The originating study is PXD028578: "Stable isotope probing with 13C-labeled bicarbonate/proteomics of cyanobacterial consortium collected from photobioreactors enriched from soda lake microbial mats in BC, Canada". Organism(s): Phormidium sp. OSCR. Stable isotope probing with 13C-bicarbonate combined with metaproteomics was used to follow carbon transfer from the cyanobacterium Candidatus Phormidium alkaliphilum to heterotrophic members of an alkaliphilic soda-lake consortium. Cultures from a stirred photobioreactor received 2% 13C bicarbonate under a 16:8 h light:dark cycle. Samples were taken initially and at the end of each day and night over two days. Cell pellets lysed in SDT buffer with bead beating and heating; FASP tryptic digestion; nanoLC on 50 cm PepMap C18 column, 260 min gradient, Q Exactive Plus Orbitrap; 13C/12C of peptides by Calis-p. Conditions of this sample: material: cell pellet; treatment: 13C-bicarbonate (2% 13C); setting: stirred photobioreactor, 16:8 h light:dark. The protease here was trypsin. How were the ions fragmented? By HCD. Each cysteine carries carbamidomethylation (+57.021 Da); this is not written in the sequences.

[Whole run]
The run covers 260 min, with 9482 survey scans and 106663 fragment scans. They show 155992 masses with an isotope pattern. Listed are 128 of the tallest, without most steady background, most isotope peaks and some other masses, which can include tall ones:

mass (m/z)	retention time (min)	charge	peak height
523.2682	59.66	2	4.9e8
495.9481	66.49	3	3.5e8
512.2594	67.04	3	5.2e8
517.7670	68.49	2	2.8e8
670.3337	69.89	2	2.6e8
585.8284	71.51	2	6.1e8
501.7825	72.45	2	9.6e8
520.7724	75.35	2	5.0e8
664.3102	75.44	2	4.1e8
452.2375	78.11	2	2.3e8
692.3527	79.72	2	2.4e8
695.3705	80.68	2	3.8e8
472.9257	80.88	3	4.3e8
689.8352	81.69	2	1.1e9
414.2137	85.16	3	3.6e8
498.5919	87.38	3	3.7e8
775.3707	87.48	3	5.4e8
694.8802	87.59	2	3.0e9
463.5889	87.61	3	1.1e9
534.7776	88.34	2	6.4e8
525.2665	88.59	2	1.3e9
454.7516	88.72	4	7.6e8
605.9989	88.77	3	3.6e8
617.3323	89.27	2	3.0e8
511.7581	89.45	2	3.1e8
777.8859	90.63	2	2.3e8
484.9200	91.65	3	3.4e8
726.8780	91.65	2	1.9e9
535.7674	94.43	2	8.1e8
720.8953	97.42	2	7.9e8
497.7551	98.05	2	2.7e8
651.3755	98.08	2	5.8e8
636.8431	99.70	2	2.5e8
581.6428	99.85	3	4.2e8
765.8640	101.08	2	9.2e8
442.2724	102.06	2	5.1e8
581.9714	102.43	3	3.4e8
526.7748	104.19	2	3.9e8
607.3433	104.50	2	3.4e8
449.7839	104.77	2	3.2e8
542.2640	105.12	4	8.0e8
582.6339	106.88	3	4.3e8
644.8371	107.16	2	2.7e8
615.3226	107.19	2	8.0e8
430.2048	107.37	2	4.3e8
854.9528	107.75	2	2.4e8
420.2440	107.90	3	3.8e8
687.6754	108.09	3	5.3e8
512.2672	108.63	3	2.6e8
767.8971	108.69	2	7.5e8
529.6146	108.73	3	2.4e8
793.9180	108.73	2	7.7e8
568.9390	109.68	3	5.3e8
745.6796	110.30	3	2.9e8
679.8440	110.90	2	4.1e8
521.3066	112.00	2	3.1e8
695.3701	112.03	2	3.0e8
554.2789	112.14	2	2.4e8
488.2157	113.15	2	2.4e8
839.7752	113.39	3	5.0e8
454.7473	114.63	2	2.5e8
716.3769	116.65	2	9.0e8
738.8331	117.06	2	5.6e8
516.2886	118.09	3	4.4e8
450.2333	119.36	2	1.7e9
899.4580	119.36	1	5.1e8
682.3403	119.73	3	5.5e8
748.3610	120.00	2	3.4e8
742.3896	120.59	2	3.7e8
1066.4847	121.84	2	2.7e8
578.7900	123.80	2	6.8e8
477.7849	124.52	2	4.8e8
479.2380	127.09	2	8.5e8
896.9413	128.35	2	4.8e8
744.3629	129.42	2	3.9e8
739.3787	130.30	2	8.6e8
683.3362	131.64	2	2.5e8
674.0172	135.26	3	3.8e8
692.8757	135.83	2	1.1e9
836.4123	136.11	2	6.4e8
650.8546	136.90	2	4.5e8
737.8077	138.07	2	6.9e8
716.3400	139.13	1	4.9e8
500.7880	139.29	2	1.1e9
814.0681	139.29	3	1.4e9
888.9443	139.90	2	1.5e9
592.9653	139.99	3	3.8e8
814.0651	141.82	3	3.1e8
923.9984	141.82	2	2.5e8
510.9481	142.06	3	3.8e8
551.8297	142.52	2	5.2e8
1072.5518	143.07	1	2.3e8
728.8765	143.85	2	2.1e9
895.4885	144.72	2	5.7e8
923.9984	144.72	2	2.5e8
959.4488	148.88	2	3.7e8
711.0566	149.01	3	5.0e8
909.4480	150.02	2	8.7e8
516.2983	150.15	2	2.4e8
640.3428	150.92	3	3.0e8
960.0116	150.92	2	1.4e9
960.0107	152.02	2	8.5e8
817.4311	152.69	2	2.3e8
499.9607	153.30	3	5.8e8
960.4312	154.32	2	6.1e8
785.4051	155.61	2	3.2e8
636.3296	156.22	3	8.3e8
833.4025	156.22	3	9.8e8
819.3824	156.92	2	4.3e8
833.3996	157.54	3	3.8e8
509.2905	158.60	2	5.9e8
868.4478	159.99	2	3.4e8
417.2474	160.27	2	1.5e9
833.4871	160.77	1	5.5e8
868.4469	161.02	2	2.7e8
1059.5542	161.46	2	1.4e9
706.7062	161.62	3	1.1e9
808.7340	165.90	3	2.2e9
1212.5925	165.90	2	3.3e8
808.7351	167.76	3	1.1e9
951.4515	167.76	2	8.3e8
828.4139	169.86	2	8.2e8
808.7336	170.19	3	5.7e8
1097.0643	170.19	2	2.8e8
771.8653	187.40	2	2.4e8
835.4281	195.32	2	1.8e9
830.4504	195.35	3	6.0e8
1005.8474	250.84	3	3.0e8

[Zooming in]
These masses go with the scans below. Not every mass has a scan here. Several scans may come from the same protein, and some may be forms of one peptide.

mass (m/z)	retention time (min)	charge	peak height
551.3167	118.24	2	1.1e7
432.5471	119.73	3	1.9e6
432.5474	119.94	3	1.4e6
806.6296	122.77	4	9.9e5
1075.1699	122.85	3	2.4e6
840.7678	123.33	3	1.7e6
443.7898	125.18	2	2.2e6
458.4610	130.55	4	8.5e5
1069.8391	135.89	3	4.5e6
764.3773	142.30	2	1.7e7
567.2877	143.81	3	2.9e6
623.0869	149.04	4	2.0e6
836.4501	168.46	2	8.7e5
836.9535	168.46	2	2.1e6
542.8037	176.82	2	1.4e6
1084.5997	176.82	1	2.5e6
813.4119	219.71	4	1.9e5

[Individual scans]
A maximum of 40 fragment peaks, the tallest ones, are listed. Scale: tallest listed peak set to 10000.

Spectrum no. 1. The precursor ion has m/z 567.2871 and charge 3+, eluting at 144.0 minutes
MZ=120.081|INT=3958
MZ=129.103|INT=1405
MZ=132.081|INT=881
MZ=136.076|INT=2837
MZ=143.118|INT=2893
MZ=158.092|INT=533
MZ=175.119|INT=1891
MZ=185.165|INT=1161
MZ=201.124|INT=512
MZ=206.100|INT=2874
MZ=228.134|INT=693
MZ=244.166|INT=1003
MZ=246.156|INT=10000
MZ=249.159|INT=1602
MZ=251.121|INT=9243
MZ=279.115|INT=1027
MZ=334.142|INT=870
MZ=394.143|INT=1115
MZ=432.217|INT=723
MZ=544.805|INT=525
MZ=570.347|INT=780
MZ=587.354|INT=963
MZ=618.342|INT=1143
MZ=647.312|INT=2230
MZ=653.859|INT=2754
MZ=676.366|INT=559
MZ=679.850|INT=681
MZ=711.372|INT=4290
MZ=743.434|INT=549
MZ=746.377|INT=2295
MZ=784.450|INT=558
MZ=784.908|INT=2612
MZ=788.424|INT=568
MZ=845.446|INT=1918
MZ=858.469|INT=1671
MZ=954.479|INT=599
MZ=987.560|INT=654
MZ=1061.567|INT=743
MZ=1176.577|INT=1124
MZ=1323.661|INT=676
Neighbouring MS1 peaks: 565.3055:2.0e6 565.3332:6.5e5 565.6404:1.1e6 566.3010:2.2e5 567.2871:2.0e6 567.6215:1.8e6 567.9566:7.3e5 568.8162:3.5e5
Annotation:
m/z 175.119: y_1 +R
m/z 246.156: y_2 +A
m/z 432.217: y_4 +AD
m/z 647.312: y_6 +SQ
m/z 746.377: y_7 +V
m/z 845.446: y_8 +V
m/z 987.560: y_9 +K[Methyl]
m/z 544.805: y_10(2+) +T
m/z 618.342: y_11(2+) +F
m/z 653.859: y_12(2+) +A
m/z 711.372: y_13(2+) +D
m/z 784.908: y_14(2+) +F
m/z 279.115: b_2 +MF
m/z 394.143: b_3 +D
m/z 954.479: b_8
m/z 158.092: y_1-NH3
m/z 251.121: a_2
m/z 244.166: internal TK[Methyl]
m/z 334.142: internal FDA
m/z 120.081: imm. F
Peptide: MFDAFTK[Methyl]VVSQADAR (0.90)

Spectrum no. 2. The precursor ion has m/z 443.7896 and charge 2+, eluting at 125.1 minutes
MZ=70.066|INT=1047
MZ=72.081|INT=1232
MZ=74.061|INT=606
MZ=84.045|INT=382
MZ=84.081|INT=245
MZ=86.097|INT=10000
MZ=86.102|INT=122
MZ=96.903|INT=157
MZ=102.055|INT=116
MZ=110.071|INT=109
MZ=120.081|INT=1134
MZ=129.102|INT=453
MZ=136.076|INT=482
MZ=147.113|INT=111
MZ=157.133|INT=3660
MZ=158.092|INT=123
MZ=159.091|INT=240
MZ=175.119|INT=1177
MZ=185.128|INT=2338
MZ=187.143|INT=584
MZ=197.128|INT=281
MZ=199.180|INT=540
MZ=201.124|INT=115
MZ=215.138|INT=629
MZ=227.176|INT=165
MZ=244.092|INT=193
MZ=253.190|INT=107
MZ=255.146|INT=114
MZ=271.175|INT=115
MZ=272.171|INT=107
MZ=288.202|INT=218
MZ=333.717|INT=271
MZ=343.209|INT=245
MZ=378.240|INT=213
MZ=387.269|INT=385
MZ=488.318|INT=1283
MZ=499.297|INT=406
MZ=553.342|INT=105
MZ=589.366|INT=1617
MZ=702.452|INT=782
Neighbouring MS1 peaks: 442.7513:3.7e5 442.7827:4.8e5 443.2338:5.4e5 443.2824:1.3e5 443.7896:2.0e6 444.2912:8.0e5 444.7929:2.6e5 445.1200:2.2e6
Annotation:
m/z 175.119: y_1 +R
m/z 288.202: y_2 +L
m/z 387.269: y_3 +V
m/z 488.318: y_4 +T
m/z 589.366: y_5 +T
m/z 702.452: y_6 +L
m/z 185.128: b_2 +LA
m/z 158.092: y_1-NH3
m/z 271.175: y_2-NH3
m/z 378.240: y_7-H2O(2+)
m/z 157.133: a_2
m/z 187.143: internal LT-CO
m/z 197.128: internal LT-H2O
m/z 201.124: internal TV
m/z 215.138: internal LT
m/z 72.081: imm. V
m/z 74.061: imm. T
m/z 86.097: imm. L/I
Peptide: LALTTVLR (0.99)

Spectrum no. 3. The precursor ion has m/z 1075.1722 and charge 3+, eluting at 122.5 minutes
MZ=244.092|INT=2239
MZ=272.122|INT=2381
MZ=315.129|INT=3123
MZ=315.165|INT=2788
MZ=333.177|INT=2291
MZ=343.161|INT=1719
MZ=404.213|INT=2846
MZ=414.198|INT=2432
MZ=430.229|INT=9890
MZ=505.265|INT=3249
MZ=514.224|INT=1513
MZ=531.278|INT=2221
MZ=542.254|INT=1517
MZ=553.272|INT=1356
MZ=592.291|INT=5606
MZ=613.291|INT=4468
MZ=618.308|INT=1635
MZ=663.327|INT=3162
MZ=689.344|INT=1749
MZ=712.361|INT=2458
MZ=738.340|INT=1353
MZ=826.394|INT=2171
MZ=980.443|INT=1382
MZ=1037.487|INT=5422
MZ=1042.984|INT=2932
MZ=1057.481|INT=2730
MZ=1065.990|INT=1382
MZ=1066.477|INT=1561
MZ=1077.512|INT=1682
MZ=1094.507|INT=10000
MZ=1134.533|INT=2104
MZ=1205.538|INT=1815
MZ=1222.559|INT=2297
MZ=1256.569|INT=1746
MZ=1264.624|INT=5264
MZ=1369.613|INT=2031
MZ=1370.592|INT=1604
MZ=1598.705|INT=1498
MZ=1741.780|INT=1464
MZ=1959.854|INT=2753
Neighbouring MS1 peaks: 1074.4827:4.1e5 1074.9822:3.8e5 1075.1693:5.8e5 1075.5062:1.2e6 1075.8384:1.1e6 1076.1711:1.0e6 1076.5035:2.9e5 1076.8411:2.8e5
Annotation:
m/z 333.177: y_3 +EGK
m/z 404.213: y_4 +A
m/z 505.265: y_5 +T
m/z 592.291: y_6 +S
m/z 663.327: y_7 +A
m/z 826.394: y_8 +Y
m/z 1037.487: y_10 +PN
m/z 1094.507: y_11 +G
m/z 1222.559: y_12 +Q
m/z 1369.613: y_13 +M[Oxidation]
m/z 1598.705: y_15 +TQ
m/z 1959.854: y_18 +PYT
m/z 980.443: y_18(2+)
m/z 1256.569: y_22(2+)
m/z 272.122: b_3 +VDG
m/z 343.161: b_4 +A
m/z 414.198: b_5 +A
m/z 542.254: b_6 +Q
m/z 613.291: b_7 +A
m/z 712.361: b_8 +V
m/z 1264.624: b_12
m/z 315.165: y_3-H2O
m/z 1205.538: y_12-NH3
m/z 244.092: internal DGA
m/z 315.129: internal DGAA
m/z 553.272: internal YNKF
Peptide: VDGAAQAVYNKFPYTTQM[Oxidation]QGPNYASTAEGK (0.99)

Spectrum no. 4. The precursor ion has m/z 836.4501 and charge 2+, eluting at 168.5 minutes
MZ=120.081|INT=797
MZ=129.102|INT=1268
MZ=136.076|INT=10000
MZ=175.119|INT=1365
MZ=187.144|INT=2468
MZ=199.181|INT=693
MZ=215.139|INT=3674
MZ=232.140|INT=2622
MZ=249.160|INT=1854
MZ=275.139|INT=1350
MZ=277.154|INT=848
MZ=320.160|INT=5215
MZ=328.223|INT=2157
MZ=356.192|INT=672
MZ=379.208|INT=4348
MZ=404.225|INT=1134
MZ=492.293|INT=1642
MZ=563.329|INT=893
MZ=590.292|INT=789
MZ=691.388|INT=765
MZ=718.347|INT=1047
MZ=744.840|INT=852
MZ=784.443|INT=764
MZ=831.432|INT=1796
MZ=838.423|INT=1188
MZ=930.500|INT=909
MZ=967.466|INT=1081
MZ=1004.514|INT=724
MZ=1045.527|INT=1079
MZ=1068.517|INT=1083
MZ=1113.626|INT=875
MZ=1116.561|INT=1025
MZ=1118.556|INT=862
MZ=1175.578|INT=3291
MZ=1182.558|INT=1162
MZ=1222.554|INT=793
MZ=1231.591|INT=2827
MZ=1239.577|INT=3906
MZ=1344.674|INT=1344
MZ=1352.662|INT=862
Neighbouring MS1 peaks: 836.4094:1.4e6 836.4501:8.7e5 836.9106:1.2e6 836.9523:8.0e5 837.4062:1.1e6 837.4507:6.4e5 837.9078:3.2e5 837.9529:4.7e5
Annotation:
m/z 175.119: y_1 +R
m/z 404.225: y_4 +AGT
m/z 590.292: y_6 +AD
m/z 718.347: y_7 +Q
m/z 831.432: y_8 +L
m/z 930.500: y_9 +V
m/z 1045.527: y_10 +D
m/z 1116.561: y_11 +A
m/z 1231.591: y_12 +D
m/z 1344.674: y_13 +I
m/z 215.139: b_2 +TL
m/z 328.223: b_3 +L
m/z 187.144: a_2
Peptide: TLLIDADVLQADAGTR (0.99)

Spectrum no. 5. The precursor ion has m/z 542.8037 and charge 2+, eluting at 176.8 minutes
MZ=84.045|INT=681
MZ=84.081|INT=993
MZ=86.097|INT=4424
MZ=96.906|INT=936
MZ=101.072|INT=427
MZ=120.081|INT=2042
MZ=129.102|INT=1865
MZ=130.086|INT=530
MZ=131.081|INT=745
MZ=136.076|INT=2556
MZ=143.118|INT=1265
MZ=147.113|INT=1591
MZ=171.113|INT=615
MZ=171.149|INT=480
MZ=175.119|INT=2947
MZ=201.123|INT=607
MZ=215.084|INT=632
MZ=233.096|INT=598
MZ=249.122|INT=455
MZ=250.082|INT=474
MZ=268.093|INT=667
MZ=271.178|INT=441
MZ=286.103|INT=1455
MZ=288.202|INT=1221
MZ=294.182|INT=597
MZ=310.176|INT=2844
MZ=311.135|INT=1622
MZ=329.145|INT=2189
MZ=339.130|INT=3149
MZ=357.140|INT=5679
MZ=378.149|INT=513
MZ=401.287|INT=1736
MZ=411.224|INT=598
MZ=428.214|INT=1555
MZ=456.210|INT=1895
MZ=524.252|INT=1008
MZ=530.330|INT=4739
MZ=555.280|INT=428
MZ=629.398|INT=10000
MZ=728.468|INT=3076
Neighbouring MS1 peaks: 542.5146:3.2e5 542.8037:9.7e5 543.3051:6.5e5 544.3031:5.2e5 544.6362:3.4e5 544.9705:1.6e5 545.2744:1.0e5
Annotation:
m/z 175.119: y_1 +R
m/z 288.202: y_2 +L
m/z 401.287: y_3 +L
m/z 530.330: y_4 +E
m/z 629.398: y_5 +V
m/z 728.468: y_6 +V
m/z 286.103: b_3 +[Gln->pyro-Glu]-QSS
m/z 357.140: b_4 +A
m/z 456.210: b_5 +V
m/z 555.280: b_6 +V
m/z 271.178: y_2-NH3
m/z 268.093: b_3-H2O
m/z 339.130: b_4-H2O
m/z 84.045: a_1
m/z 329.145: a_4
m/z 428.214: a_5
m/z 143.118: internal AV-CO
m/z 171.113: internal AV
m/z 86.097: imm. L/I
m/z 101.072: imm. Q
Peptide: [Gln->pyro-Glu]-QSSAVVELLR (0.99)

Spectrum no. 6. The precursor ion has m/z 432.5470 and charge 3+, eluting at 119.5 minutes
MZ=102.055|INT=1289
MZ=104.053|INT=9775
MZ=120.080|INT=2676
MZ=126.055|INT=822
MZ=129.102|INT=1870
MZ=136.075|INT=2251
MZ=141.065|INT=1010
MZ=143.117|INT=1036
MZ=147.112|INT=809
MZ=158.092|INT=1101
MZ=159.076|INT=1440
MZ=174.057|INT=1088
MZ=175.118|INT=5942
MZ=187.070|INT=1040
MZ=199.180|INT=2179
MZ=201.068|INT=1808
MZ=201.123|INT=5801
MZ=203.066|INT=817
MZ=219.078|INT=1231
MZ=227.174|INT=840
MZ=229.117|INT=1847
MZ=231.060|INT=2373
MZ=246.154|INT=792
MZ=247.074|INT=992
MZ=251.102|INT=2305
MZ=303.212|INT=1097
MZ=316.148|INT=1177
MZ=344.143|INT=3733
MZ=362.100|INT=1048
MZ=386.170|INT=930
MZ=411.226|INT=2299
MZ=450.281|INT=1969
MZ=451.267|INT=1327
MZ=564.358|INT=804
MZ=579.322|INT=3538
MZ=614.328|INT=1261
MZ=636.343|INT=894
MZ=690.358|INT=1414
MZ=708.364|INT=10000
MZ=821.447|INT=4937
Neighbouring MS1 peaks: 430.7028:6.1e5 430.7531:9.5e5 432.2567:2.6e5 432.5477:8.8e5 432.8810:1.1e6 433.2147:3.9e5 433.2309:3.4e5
Annotation:
m/z 175.118: y_1 +R
m/z 303.212: y_2 +K
m/z 450.281: y_3 +F
m/z 579.322: y_4 +E
m/z 708.364: y_5 +E
m/z 821.447: y_6 +I
m/z 411.226: y_6(2+)
m/z 247.074: b_2 +MD
m/z 362.100: b_3 +D
m/z 158.092: y_1-NH3
m/z 690.358: y_5-H2O
m/z 219.078: a_2
m/z 199.180: internal LI-CO
m/z 201.123: internal DL-CO
m/z 203.066: internal DD-CO
m/z 227.174: internal LI
m/z 229.117: internal DL
m/z 231.060: internal DD
m/z 344.143: internal DDL
m/z 102.055: imm. E
m/z 104.053: imm. M
m/z 120.080: imm. F
Peptide: MDDLIEEFKR (0.99)

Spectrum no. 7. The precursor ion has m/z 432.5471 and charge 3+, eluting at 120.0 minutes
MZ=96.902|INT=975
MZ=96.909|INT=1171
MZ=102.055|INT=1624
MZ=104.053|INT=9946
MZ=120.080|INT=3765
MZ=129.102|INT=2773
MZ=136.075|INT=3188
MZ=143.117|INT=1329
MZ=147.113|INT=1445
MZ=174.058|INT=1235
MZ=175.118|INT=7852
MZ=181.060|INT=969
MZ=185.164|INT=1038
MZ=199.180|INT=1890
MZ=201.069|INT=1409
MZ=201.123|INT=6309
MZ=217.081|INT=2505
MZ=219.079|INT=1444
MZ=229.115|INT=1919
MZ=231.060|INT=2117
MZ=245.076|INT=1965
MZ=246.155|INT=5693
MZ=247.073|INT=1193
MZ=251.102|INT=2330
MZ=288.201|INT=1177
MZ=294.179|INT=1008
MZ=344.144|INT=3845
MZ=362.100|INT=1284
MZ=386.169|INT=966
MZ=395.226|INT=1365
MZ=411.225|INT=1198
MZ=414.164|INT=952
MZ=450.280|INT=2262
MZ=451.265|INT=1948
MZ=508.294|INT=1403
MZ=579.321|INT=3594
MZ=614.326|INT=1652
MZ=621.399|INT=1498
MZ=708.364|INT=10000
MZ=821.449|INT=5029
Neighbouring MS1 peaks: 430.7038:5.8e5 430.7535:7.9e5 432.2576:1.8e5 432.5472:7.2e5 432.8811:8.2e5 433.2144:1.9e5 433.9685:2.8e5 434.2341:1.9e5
The same precursor as scan 6. The peaks in common include scan 6's b_2, b_3, y_1, y_3, y_4, y_5, y_6 and y_6(2+).
Annotation:
m/z 175.118: y_1 +R
m/z 450.280: y_3 +FK
m/z 579.321: y_4 +E
m/z 708.364: y_5 +E
m/z 821.449: y_6 +I
m/z 411.225: y_6(2+)
m/z 247.073: b_2 +MD
m/z 362.100: b_3 +D
m/z 219.079: a_2
m/z 201.123: internal DL-CO
m/z 229.115: internal DL
m/z 231.060: internal DD
m/z 344.144: internal DDL
m/z 102.055: imm. E
m/z 104.053: imm. M
m/z 120.080: imm. F
Peptide: MDDLIEEFKR (0.99)

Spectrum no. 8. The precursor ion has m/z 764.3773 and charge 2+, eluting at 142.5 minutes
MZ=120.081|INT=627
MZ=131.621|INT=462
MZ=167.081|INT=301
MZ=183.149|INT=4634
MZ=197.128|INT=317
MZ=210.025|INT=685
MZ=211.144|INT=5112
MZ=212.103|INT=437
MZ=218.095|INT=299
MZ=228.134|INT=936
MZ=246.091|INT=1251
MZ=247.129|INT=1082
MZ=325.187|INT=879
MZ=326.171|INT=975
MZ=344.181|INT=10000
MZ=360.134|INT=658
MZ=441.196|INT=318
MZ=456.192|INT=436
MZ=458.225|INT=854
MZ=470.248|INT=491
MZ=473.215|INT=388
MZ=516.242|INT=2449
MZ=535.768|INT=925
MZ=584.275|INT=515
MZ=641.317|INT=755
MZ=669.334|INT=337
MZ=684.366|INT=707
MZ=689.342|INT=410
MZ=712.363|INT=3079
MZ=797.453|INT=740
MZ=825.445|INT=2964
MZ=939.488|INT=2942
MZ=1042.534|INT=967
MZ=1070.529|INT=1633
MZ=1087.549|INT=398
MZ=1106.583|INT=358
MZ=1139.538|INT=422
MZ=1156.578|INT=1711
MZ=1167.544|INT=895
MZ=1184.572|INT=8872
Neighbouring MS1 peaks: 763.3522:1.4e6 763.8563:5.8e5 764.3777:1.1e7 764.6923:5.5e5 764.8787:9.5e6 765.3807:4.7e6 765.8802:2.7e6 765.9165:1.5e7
Annotation:
m/z 247.129: y_2 +LD
m/z 344.181: y_3 +P
m/z 458.225: y_4 +N
m/z 516.242: b_4
m/z 712.363: b_6 +PV
m/z 825.445: b_7 +L
m/z 939.488: b_8 +N
m/z 470.248: b_8(2+)
m/z 1070.529: b_9 +M
m/z 535.768: b_9(2+)
m/z 1184.572: b_10 +N
m/z 641.317: b_11(2+) +P
m/z 326.171: y_3-H2O
m/z 441.196: y_4-NH3
m/z 1167.544: b_10-NH3
m/z 584.275: b_10-NH3(2+)
m/z 689.342: b_12-NH3(2+)
m/z 684.366: a_6
m/z 797.453: a_7
m/z 1042.534: a_9
m/z 1156.578: a_10
m/z 183.149: internal PL-CO
m/z 197.128: internal PV
m/z 211.144: internal PL
m/z 212.103: internal NP
m/z 218.095: internal NM-CO
m/z 228.134: internal LN
m/z 246.091: internal NM
m/z 325.187: internal NPL
m/z 360.134: internal NMN
m/z 473.215: internal LNMN
m/z 669.334: internal PVLNMN
Peptide: RETEPVLNMNPLD (0.99)

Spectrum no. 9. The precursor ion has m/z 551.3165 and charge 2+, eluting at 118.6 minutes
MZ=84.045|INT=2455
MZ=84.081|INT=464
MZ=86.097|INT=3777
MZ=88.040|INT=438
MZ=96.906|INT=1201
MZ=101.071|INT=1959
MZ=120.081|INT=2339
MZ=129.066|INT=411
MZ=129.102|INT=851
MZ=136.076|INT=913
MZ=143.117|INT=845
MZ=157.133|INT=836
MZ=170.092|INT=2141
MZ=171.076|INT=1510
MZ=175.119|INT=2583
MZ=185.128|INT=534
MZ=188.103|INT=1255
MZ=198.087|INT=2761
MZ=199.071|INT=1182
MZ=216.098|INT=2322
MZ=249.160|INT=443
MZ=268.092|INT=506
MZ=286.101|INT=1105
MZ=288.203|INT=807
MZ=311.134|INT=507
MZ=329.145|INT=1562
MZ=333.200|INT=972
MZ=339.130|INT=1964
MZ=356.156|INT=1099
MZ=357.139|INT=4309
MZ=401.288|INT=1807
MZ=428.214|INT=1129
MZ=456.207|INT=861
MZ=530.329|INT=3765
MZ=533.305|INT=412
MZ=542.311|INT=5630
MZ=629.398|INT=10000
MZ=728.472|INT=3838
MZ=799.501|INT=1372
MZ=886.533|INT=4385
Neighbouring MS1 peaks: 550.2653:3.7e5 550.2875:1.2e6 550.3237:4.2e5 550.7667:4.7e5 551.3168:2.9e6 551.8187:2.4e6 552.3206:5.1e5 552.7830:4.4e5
Relative to scan 5, the neutral mass is about 17.03 Da heavier. The peaks in common include that scan's y_1, y_2, y_3, y_4, y_5 and y_6.
Annotation:
m/z 175.119: y_1 +R
m/z 288.203: y_2 +L
m/z 401.288: y_3 +L
m/z 530.329: y_4 +E
m/z 629.398: y_5 +V
m/z 728.472: y_6 +V
m/z 799.501: y_7 +A
m/z 886.533: y_8 +S
m/z 216.098: b_2 +QS
m/z 198.087: b_2-H2O
m/z 199.071: b_2-NH3
m/z 286.101: b_3-NH3
m/z 356.156: b_4-H2O
m/z 357.139: b_4-NH3
m/z 456.207: b_5-NH3
m/z 101.071: a_1
m/z 188.103: a_2
m/z 542.311: precursor-H2O(2+)
m/z 84.045: imm. E-H2O
m/z 86.097: imm. L/I
Peptide: QSSAVVELLR (0.99)

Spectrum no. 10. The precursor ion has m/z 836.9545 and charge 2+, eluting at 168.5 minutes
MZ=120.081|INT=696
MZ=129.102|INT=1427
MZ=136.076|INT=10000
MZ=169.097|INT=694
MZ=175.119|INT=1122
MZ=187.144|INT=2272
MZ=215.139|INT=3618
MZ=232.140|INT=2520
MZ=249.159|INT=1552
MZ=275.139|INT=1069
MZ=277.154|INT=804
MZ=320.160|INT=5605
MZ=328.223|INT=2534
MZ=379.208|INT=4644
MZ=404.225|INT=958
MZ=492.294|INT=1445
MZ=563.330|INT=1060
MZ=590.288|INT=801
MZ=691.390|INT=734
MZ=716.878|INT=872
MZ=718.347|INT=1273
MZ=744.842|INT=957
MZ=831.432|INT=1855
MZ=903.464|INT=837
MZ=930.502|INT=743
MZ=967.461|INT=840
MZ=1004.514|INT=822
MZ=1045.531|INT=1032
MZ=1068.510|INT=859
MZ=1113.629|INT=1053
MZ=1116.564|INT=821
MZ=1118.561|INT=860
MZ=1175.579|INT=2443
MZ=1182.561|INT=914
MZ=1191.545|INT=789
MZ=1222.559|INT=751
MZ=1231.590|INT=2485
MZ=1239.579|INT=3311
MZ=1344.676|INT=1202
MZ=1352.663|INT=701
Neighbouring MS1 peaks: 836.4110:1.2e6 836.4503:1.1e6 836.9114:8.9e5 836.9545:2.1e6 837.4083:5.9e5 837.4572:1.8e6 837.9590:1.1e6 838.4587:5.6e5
Annotation:
m/z 175.119: y_1 +R
m/z 404.225: y_4 +AGT
m/z 590.288: y_6 +AD
m/z 718.347: y_7 +Q
m/z 831.432: y_8 +L
m/z 930.502: y_9 +V
m/z 1045.531: y_10 +D
m/z 1116.564: y_11 +A
m/z 1231.590: y_12 +D
m/z 1344.676: y_13 +I
m/z 215.139: b_2 +TL
m/z 328.223: b_3 +L
m/z 187.144: a_2
Peptide: TLLIDADVLQADAGTR picked at isotope +1 (0.99)

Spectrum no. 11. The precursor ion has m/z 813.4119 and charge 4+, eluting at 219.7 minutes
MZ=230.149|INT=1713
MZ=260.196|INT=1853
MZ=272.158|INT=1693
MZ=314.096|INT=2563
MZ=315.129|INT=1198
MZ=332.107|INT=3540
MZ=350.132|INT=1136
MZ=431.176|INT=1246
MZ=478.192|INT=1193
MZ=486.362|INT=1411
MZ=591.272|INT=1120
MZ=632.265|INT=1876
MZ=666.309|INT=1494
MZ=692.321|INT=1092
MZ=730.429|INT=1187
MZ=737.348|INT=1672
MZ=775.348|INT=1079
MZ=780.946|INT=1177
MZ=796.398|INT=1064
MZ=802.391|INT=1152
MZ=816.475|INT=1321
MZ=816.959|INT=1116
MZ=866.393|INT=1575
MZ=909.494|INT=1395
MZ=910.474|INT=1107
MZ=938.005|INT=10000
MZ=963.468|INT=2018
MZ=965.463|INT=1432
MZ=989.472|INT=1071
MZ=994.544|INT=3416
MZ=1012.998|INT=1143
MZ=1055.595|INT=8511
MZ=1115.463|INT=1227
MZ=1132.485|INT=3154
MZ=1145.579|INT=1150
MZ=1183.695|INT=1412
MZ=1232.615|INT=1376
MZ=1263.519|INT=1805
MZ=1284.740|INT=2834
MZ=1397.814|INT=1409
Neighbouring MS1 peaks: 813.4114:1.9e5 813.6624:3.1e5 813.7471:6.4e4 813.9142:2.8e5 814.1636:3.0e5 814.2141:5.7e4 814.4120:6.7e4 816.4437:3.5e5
Annotation: no assignments
Peptide: unknown

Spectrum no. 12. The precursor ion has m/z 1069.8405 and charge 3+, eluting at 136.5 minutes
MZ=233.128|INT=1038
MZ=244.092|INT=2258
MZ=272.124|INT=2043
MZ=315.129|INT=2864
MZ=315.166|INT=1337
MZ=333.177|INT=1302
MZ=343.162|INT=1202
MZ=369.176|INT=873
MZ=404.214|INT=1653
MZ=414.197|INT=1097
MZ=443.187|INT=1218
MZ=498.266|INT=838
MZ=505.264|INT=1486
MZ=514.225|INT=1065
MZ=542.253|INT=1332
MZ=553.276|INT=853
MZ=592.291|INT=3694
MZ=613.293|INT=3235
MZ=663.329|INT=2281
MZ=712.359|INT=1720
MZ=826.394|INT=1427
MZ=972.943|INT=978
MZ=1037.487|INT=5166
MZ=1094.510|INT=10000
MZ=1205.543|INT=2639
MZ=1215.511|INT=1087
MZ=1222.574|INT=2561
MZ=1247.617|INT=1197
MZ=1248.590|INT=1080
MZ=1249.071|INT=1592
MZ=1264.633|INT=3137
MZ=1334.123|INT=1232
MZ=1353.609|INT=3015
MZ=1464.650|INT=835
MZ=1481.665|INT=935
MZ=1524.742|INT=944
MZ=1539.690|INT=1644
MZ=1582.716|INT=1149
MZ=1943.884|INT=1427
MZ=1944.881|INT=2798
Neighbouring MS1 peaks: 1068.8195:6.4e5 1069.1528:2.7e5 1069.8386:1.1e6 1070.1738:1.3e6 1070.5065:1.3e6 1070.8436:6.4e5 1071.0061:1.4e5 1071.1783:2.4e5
Against scan 3, the neutral mass is about 16.00 Da lighter. Shared peaks include scan 3's y_4, y_5, y_6, y_7, y_8, y_10, y_11 and y_12. Moved by the same mass, divided by the ion's charge: that scan's y_13 to 1353.609, y_15 to 1582.716, y_18 to 1943.884, y_22(2+) to 1248.590.
Annotation:
m/z 333.177: y_3 +EGK
m/z 404.214: y_4 +A
m/z 505.264: y_5 +T
m/z 592.291: y_6 +S
m/z 663.329: y_7 +A
m/z 826.394: y_8 +Y
m/z 1037.487: y_10 +PN
m/z 1094.510: y_11 +G
m/z 1222.574: y_12 +Q
m/z 1353.609: y_13 +M
m/z 1481.665: y_14 +Q
m/z 1582.716: y_15 +T
m/z 1943.884: y_18 +PYT
m/z 1248.590: y_22(2+)
m/z 272.124: b_3 +VDG
m/z 343.162: b_4 +A
m/z 414.197: b_5 +A
m/z 542.253: b_6 +Q
m/z 613.293: b_7 +A
m/z 712.359: b_8 +V
m/z 1264.633: b_12
m/z 1524.742: b_14 +PY
m/z 315.166: y_3-H2O
m/z 1205.543: y_12-NH3
m/z 1464.650: y_14-NH3
m/z 1247.617: b_12-NH3
m/z 244.092: internal DGA
m/z 315.129: internal DGAA
m/z 553.276: internal YNKF
m/z 1944.881: y_18 iso1
Peptide: VDGAAQAVYNKFPYTTQMQGPNYASTAEGK (0.99)

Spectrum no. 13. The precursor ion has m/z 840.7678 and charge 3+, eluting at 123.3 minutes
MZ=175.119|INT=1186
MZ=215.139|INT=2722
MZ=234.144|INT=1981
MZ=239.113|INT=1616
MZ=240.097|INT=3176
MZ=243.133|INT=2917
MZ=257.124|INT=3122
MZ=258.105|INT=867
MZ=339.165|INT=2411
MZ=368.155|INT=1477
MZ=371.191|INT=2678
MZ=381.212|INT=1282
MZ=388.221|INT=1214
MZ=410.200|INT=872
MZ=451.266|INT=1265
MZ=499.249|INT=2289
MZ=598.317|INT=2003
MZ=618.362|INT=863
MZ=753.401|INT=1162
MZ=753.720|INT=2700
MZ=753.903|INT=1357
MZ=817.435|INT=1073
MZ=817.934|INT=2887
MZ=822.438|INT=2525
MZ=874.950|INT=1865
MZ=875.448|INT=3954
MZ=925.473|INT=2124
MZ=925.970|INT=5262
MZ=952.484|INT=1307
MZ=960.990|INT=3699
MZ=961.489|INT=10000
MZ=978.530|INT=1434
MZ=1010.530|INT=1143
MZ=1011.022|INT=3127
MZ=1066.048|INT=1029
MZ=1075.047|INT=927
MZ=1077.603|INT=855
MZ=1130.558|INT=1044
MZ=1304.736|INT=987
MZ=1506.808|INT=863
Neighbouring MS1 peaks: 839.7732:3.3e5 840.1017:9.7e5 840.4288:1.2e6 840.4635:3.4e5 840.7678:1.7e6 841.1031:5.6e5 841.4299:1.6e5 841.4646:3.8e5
Annotation: no assignments
Peptide: no confident match

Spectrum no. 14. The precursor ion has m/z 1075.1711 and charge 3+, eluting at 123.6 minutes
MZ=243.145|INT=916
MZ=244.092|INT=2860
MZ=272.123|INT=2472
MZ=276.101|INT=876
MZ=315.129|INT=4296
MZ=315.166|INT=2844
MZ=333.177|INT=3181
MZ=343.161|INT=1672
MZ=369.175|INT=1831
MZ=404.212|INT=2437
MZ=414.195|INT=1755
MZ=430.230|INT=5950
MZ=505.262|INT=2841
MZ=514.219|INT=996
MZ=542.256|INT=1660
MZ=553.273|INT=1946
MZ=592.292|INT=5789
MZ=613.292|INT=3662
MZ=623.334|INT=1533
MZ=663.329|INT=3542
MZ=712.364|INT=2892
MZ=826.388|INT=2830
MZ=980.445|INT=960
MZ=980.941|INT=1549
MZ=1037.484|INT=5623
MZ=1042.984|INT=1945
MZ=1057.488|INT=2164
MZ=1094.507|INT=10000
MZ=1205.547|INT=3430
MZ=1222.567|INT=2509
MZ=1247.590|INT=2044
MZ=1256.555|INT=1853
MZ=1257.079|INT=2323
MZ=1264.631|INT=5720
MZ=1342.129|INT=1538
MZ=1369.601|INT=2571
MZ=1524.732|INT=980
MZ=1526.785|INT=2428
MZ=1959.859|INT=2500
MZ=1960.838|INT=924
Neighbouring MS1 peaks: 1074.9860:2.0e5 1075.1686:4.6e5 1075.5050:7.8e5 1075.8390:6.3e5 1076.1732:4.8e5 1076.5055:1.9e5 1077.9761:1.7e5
Same precursor as scan 3. The peaks in common include scan 3's y_8, y_10, y_11, y_12, y_13, y_18, y_18(2+) and y_22(2+).
Annotation:
m/z 333.177: y_3 +EGK
m/z 404.212: y_4 +A
m/z 505.262: y_5 +T
m/z 592.292: y_6 +S
m/z 663.329: y_7 +A
m/z 826.388: y_8 +Y
m/z 1037.484: y_10 +PN
m/z 1094.507: y_11 +G
m/z 1222.567: y_12 +Q
m/z 1369.601: y_13 +M[Oxidation]
m/z 1959.859: y_18
m/z 980.445: y_18(2+)
m/z 1256.555: y_22(2+)
m/z 272.123: b_3 +VDG
m/z 343.161: b_4 +A
m/z 414.195: b_5 +A
m/z 542.256: b_6 +Q
m/z 613.292: b_7 +A
m/z 712.364: b_8 +V
m/z 1264.631: b_12
m/z 1524.732: b_14 +PY
m/z 315.166: y_3-H2O
m/z 1205.547: y_12-NH3
m/z 1247.590: b_12-NH3
m/z 243.145: internal NK
m/z 244.092: internal DGA
m/z 276.101: internal QM[Oxidation]
m/z 315.129: internal DGAA
m/z 553.273: internal YNKF
m/z 980.941: y_18(2+) iso1
Peptide: VDGAAQAVYNKFPYTTQM[Oxidation]QGPNYASTAEGK (0.99)

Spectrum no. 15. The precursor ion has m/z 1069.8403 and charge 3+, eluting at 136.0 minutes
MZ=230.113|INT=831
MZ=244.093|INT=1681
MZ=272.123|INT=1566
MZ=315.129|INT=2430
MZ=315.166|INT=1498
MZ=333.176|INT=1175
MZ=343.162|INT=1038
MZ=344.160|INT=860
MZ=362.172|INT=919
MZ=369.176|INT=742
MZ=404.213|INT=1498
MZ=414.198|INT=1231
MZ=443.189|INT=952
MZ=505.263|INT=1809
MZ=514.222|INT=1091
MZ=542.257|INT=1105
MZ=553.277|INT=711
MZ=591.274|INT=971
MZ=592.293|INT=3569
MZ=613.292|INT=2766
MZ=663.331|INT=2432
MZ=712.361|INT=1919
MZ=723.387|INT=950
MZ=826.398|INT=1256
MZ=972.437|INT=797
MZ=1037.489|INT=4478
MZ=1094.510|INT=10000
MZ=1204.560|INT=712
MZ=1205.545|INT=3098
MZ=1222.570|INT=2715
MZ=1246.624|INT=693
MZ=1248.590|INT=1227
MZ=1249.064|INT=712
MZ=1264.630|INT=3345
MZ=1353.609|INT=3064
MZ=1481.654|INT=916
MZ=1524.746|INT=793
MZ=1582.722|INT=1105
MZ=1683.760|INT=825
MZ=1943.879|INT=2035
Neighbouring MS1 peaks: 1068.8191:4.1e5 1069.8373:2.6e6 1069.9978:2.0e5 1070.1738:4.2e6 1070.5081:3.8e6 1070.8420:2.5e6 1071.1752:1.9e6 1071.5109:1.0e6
The same precursor as scan 12. The peaks in common include that scan's y_8, y_10, y_11, y_12, y_13, y_14, y_15 and y_18.
Annotation:
m/z 333.176: y_3 +EGK
m/z 404.213: y_4 +A
m/z 505.263: y_5 +T
m/z 592.293: y_6 +S
m/z 663.331: y_7 +A
m/z 826.398: y_8 +Y
m/z 1037.489: y_10 +PN
m/z 1094.510: y_11 +G
m/z 1222.570: y_12 +Q
m/z 1353.609: y_13 +M
m/z 1481.654: y_14 +Q
m/z 1582.722: y_15 +T
m/z 1683.760: y_16 +T
m/z 1943.879: y_18 +PY
m/z 972.437: y_18(2+)
m/z 272.123: b_3 +VDG
m/z 343.162: b_4 +A
m/z 414.198: b_5 +A
m/z 542.257: b_6 +Q
m/z 613.292: b_7 +A
m/z 712.361: b_8 +V
m/z 1264.630: b_12
m/z 1524.746: b_14 +PY
m/z 315.166: y_3-H2O
m/z 1204.560: y_12-H2O
m/z 1205.545: y_12-NH3
m/z 1246.624: b_12-H2O
m/z 230.113: internal TQ
m/z 244.093: internal DGA
m/z 315.129: internal DGAA
m/z 344.160: internal PYT-H2O
m/z 362.172: internal PYT
m/z 553.277: internal YNKF
m/z 591.274: internal PYTTQ
Peptide: VDGAAQAVYNKFPYTTQMQGPNYASTAEGK (0.99)

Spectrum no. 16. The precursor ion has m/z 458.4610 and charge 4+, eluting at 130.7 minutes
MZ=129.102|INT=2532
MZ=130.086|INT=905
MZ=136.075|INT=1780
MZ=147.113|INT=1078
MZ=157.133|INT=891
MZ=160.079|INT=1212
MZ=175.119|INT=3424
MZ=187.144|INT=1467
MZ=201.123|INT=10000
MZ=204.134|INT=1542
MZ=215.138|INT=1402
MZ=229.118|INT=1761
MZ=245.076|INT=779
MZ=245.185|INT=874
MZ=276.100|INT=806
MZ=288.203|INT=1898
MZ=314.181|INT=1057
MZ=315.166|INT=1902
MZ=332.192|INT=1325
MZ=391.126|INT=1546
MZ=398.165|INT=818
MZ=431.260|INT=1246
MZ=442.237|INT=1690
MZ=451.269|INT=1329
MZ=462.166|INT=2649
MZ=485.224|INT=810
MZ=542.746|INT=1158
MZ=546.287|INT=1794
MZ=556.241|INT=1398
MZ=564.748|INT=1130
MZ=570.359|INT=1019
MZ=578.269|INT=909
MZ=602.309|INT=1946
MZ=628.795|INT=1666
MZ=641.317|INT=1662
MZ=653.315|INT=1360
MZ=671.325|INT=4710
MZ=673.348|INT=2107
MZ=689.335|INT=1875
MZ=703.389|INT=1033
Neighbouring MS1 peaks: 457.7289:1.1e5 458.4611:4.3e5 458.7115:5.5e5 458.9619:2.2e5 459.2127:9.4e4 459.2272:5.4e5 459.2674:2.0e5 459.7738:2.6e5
Annotation: no assignments
Peptide: not identified

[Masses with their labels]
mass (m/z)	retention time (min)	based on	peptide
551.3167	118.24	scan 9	QSSAVVELLR
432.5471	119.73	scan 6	MDDLIEEFKR
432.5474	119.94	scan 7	MDDLIEEFKR
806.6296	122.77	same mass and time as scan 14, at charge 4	VDGAAQAVYNKFPYTTQM[Oxidation]QGPNYASTAEGK
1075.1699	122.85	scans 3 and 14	VDGAAQAVYNKFPYTTQM[Oxidation]QGPNYASTAEGK
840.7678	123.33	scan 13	not assigned
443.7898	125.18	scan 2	LALTTVLR
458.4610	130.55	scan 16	not assigned
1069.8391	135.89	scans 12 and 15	VDGAAQAVYNKFPYTTQMQGPNYASTAEGK
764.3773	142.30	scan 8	RETEPVLNMNPLD
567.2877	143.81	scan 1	MFDAFTK[Methyl]VVSQADAR
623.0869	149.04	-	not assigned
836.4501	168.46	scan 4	TLLIDADVLQADAGTR
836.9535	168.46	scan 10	TLLIDADVLQADAGTR picked at isotope +1
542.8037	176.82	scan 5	[Gln->pyro-Glu]-QSSAVVELLR
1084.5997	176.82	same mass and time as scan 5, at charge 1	[Gln->pyro-Glu]-QSSAVVELLR
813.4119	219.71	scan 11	not assigned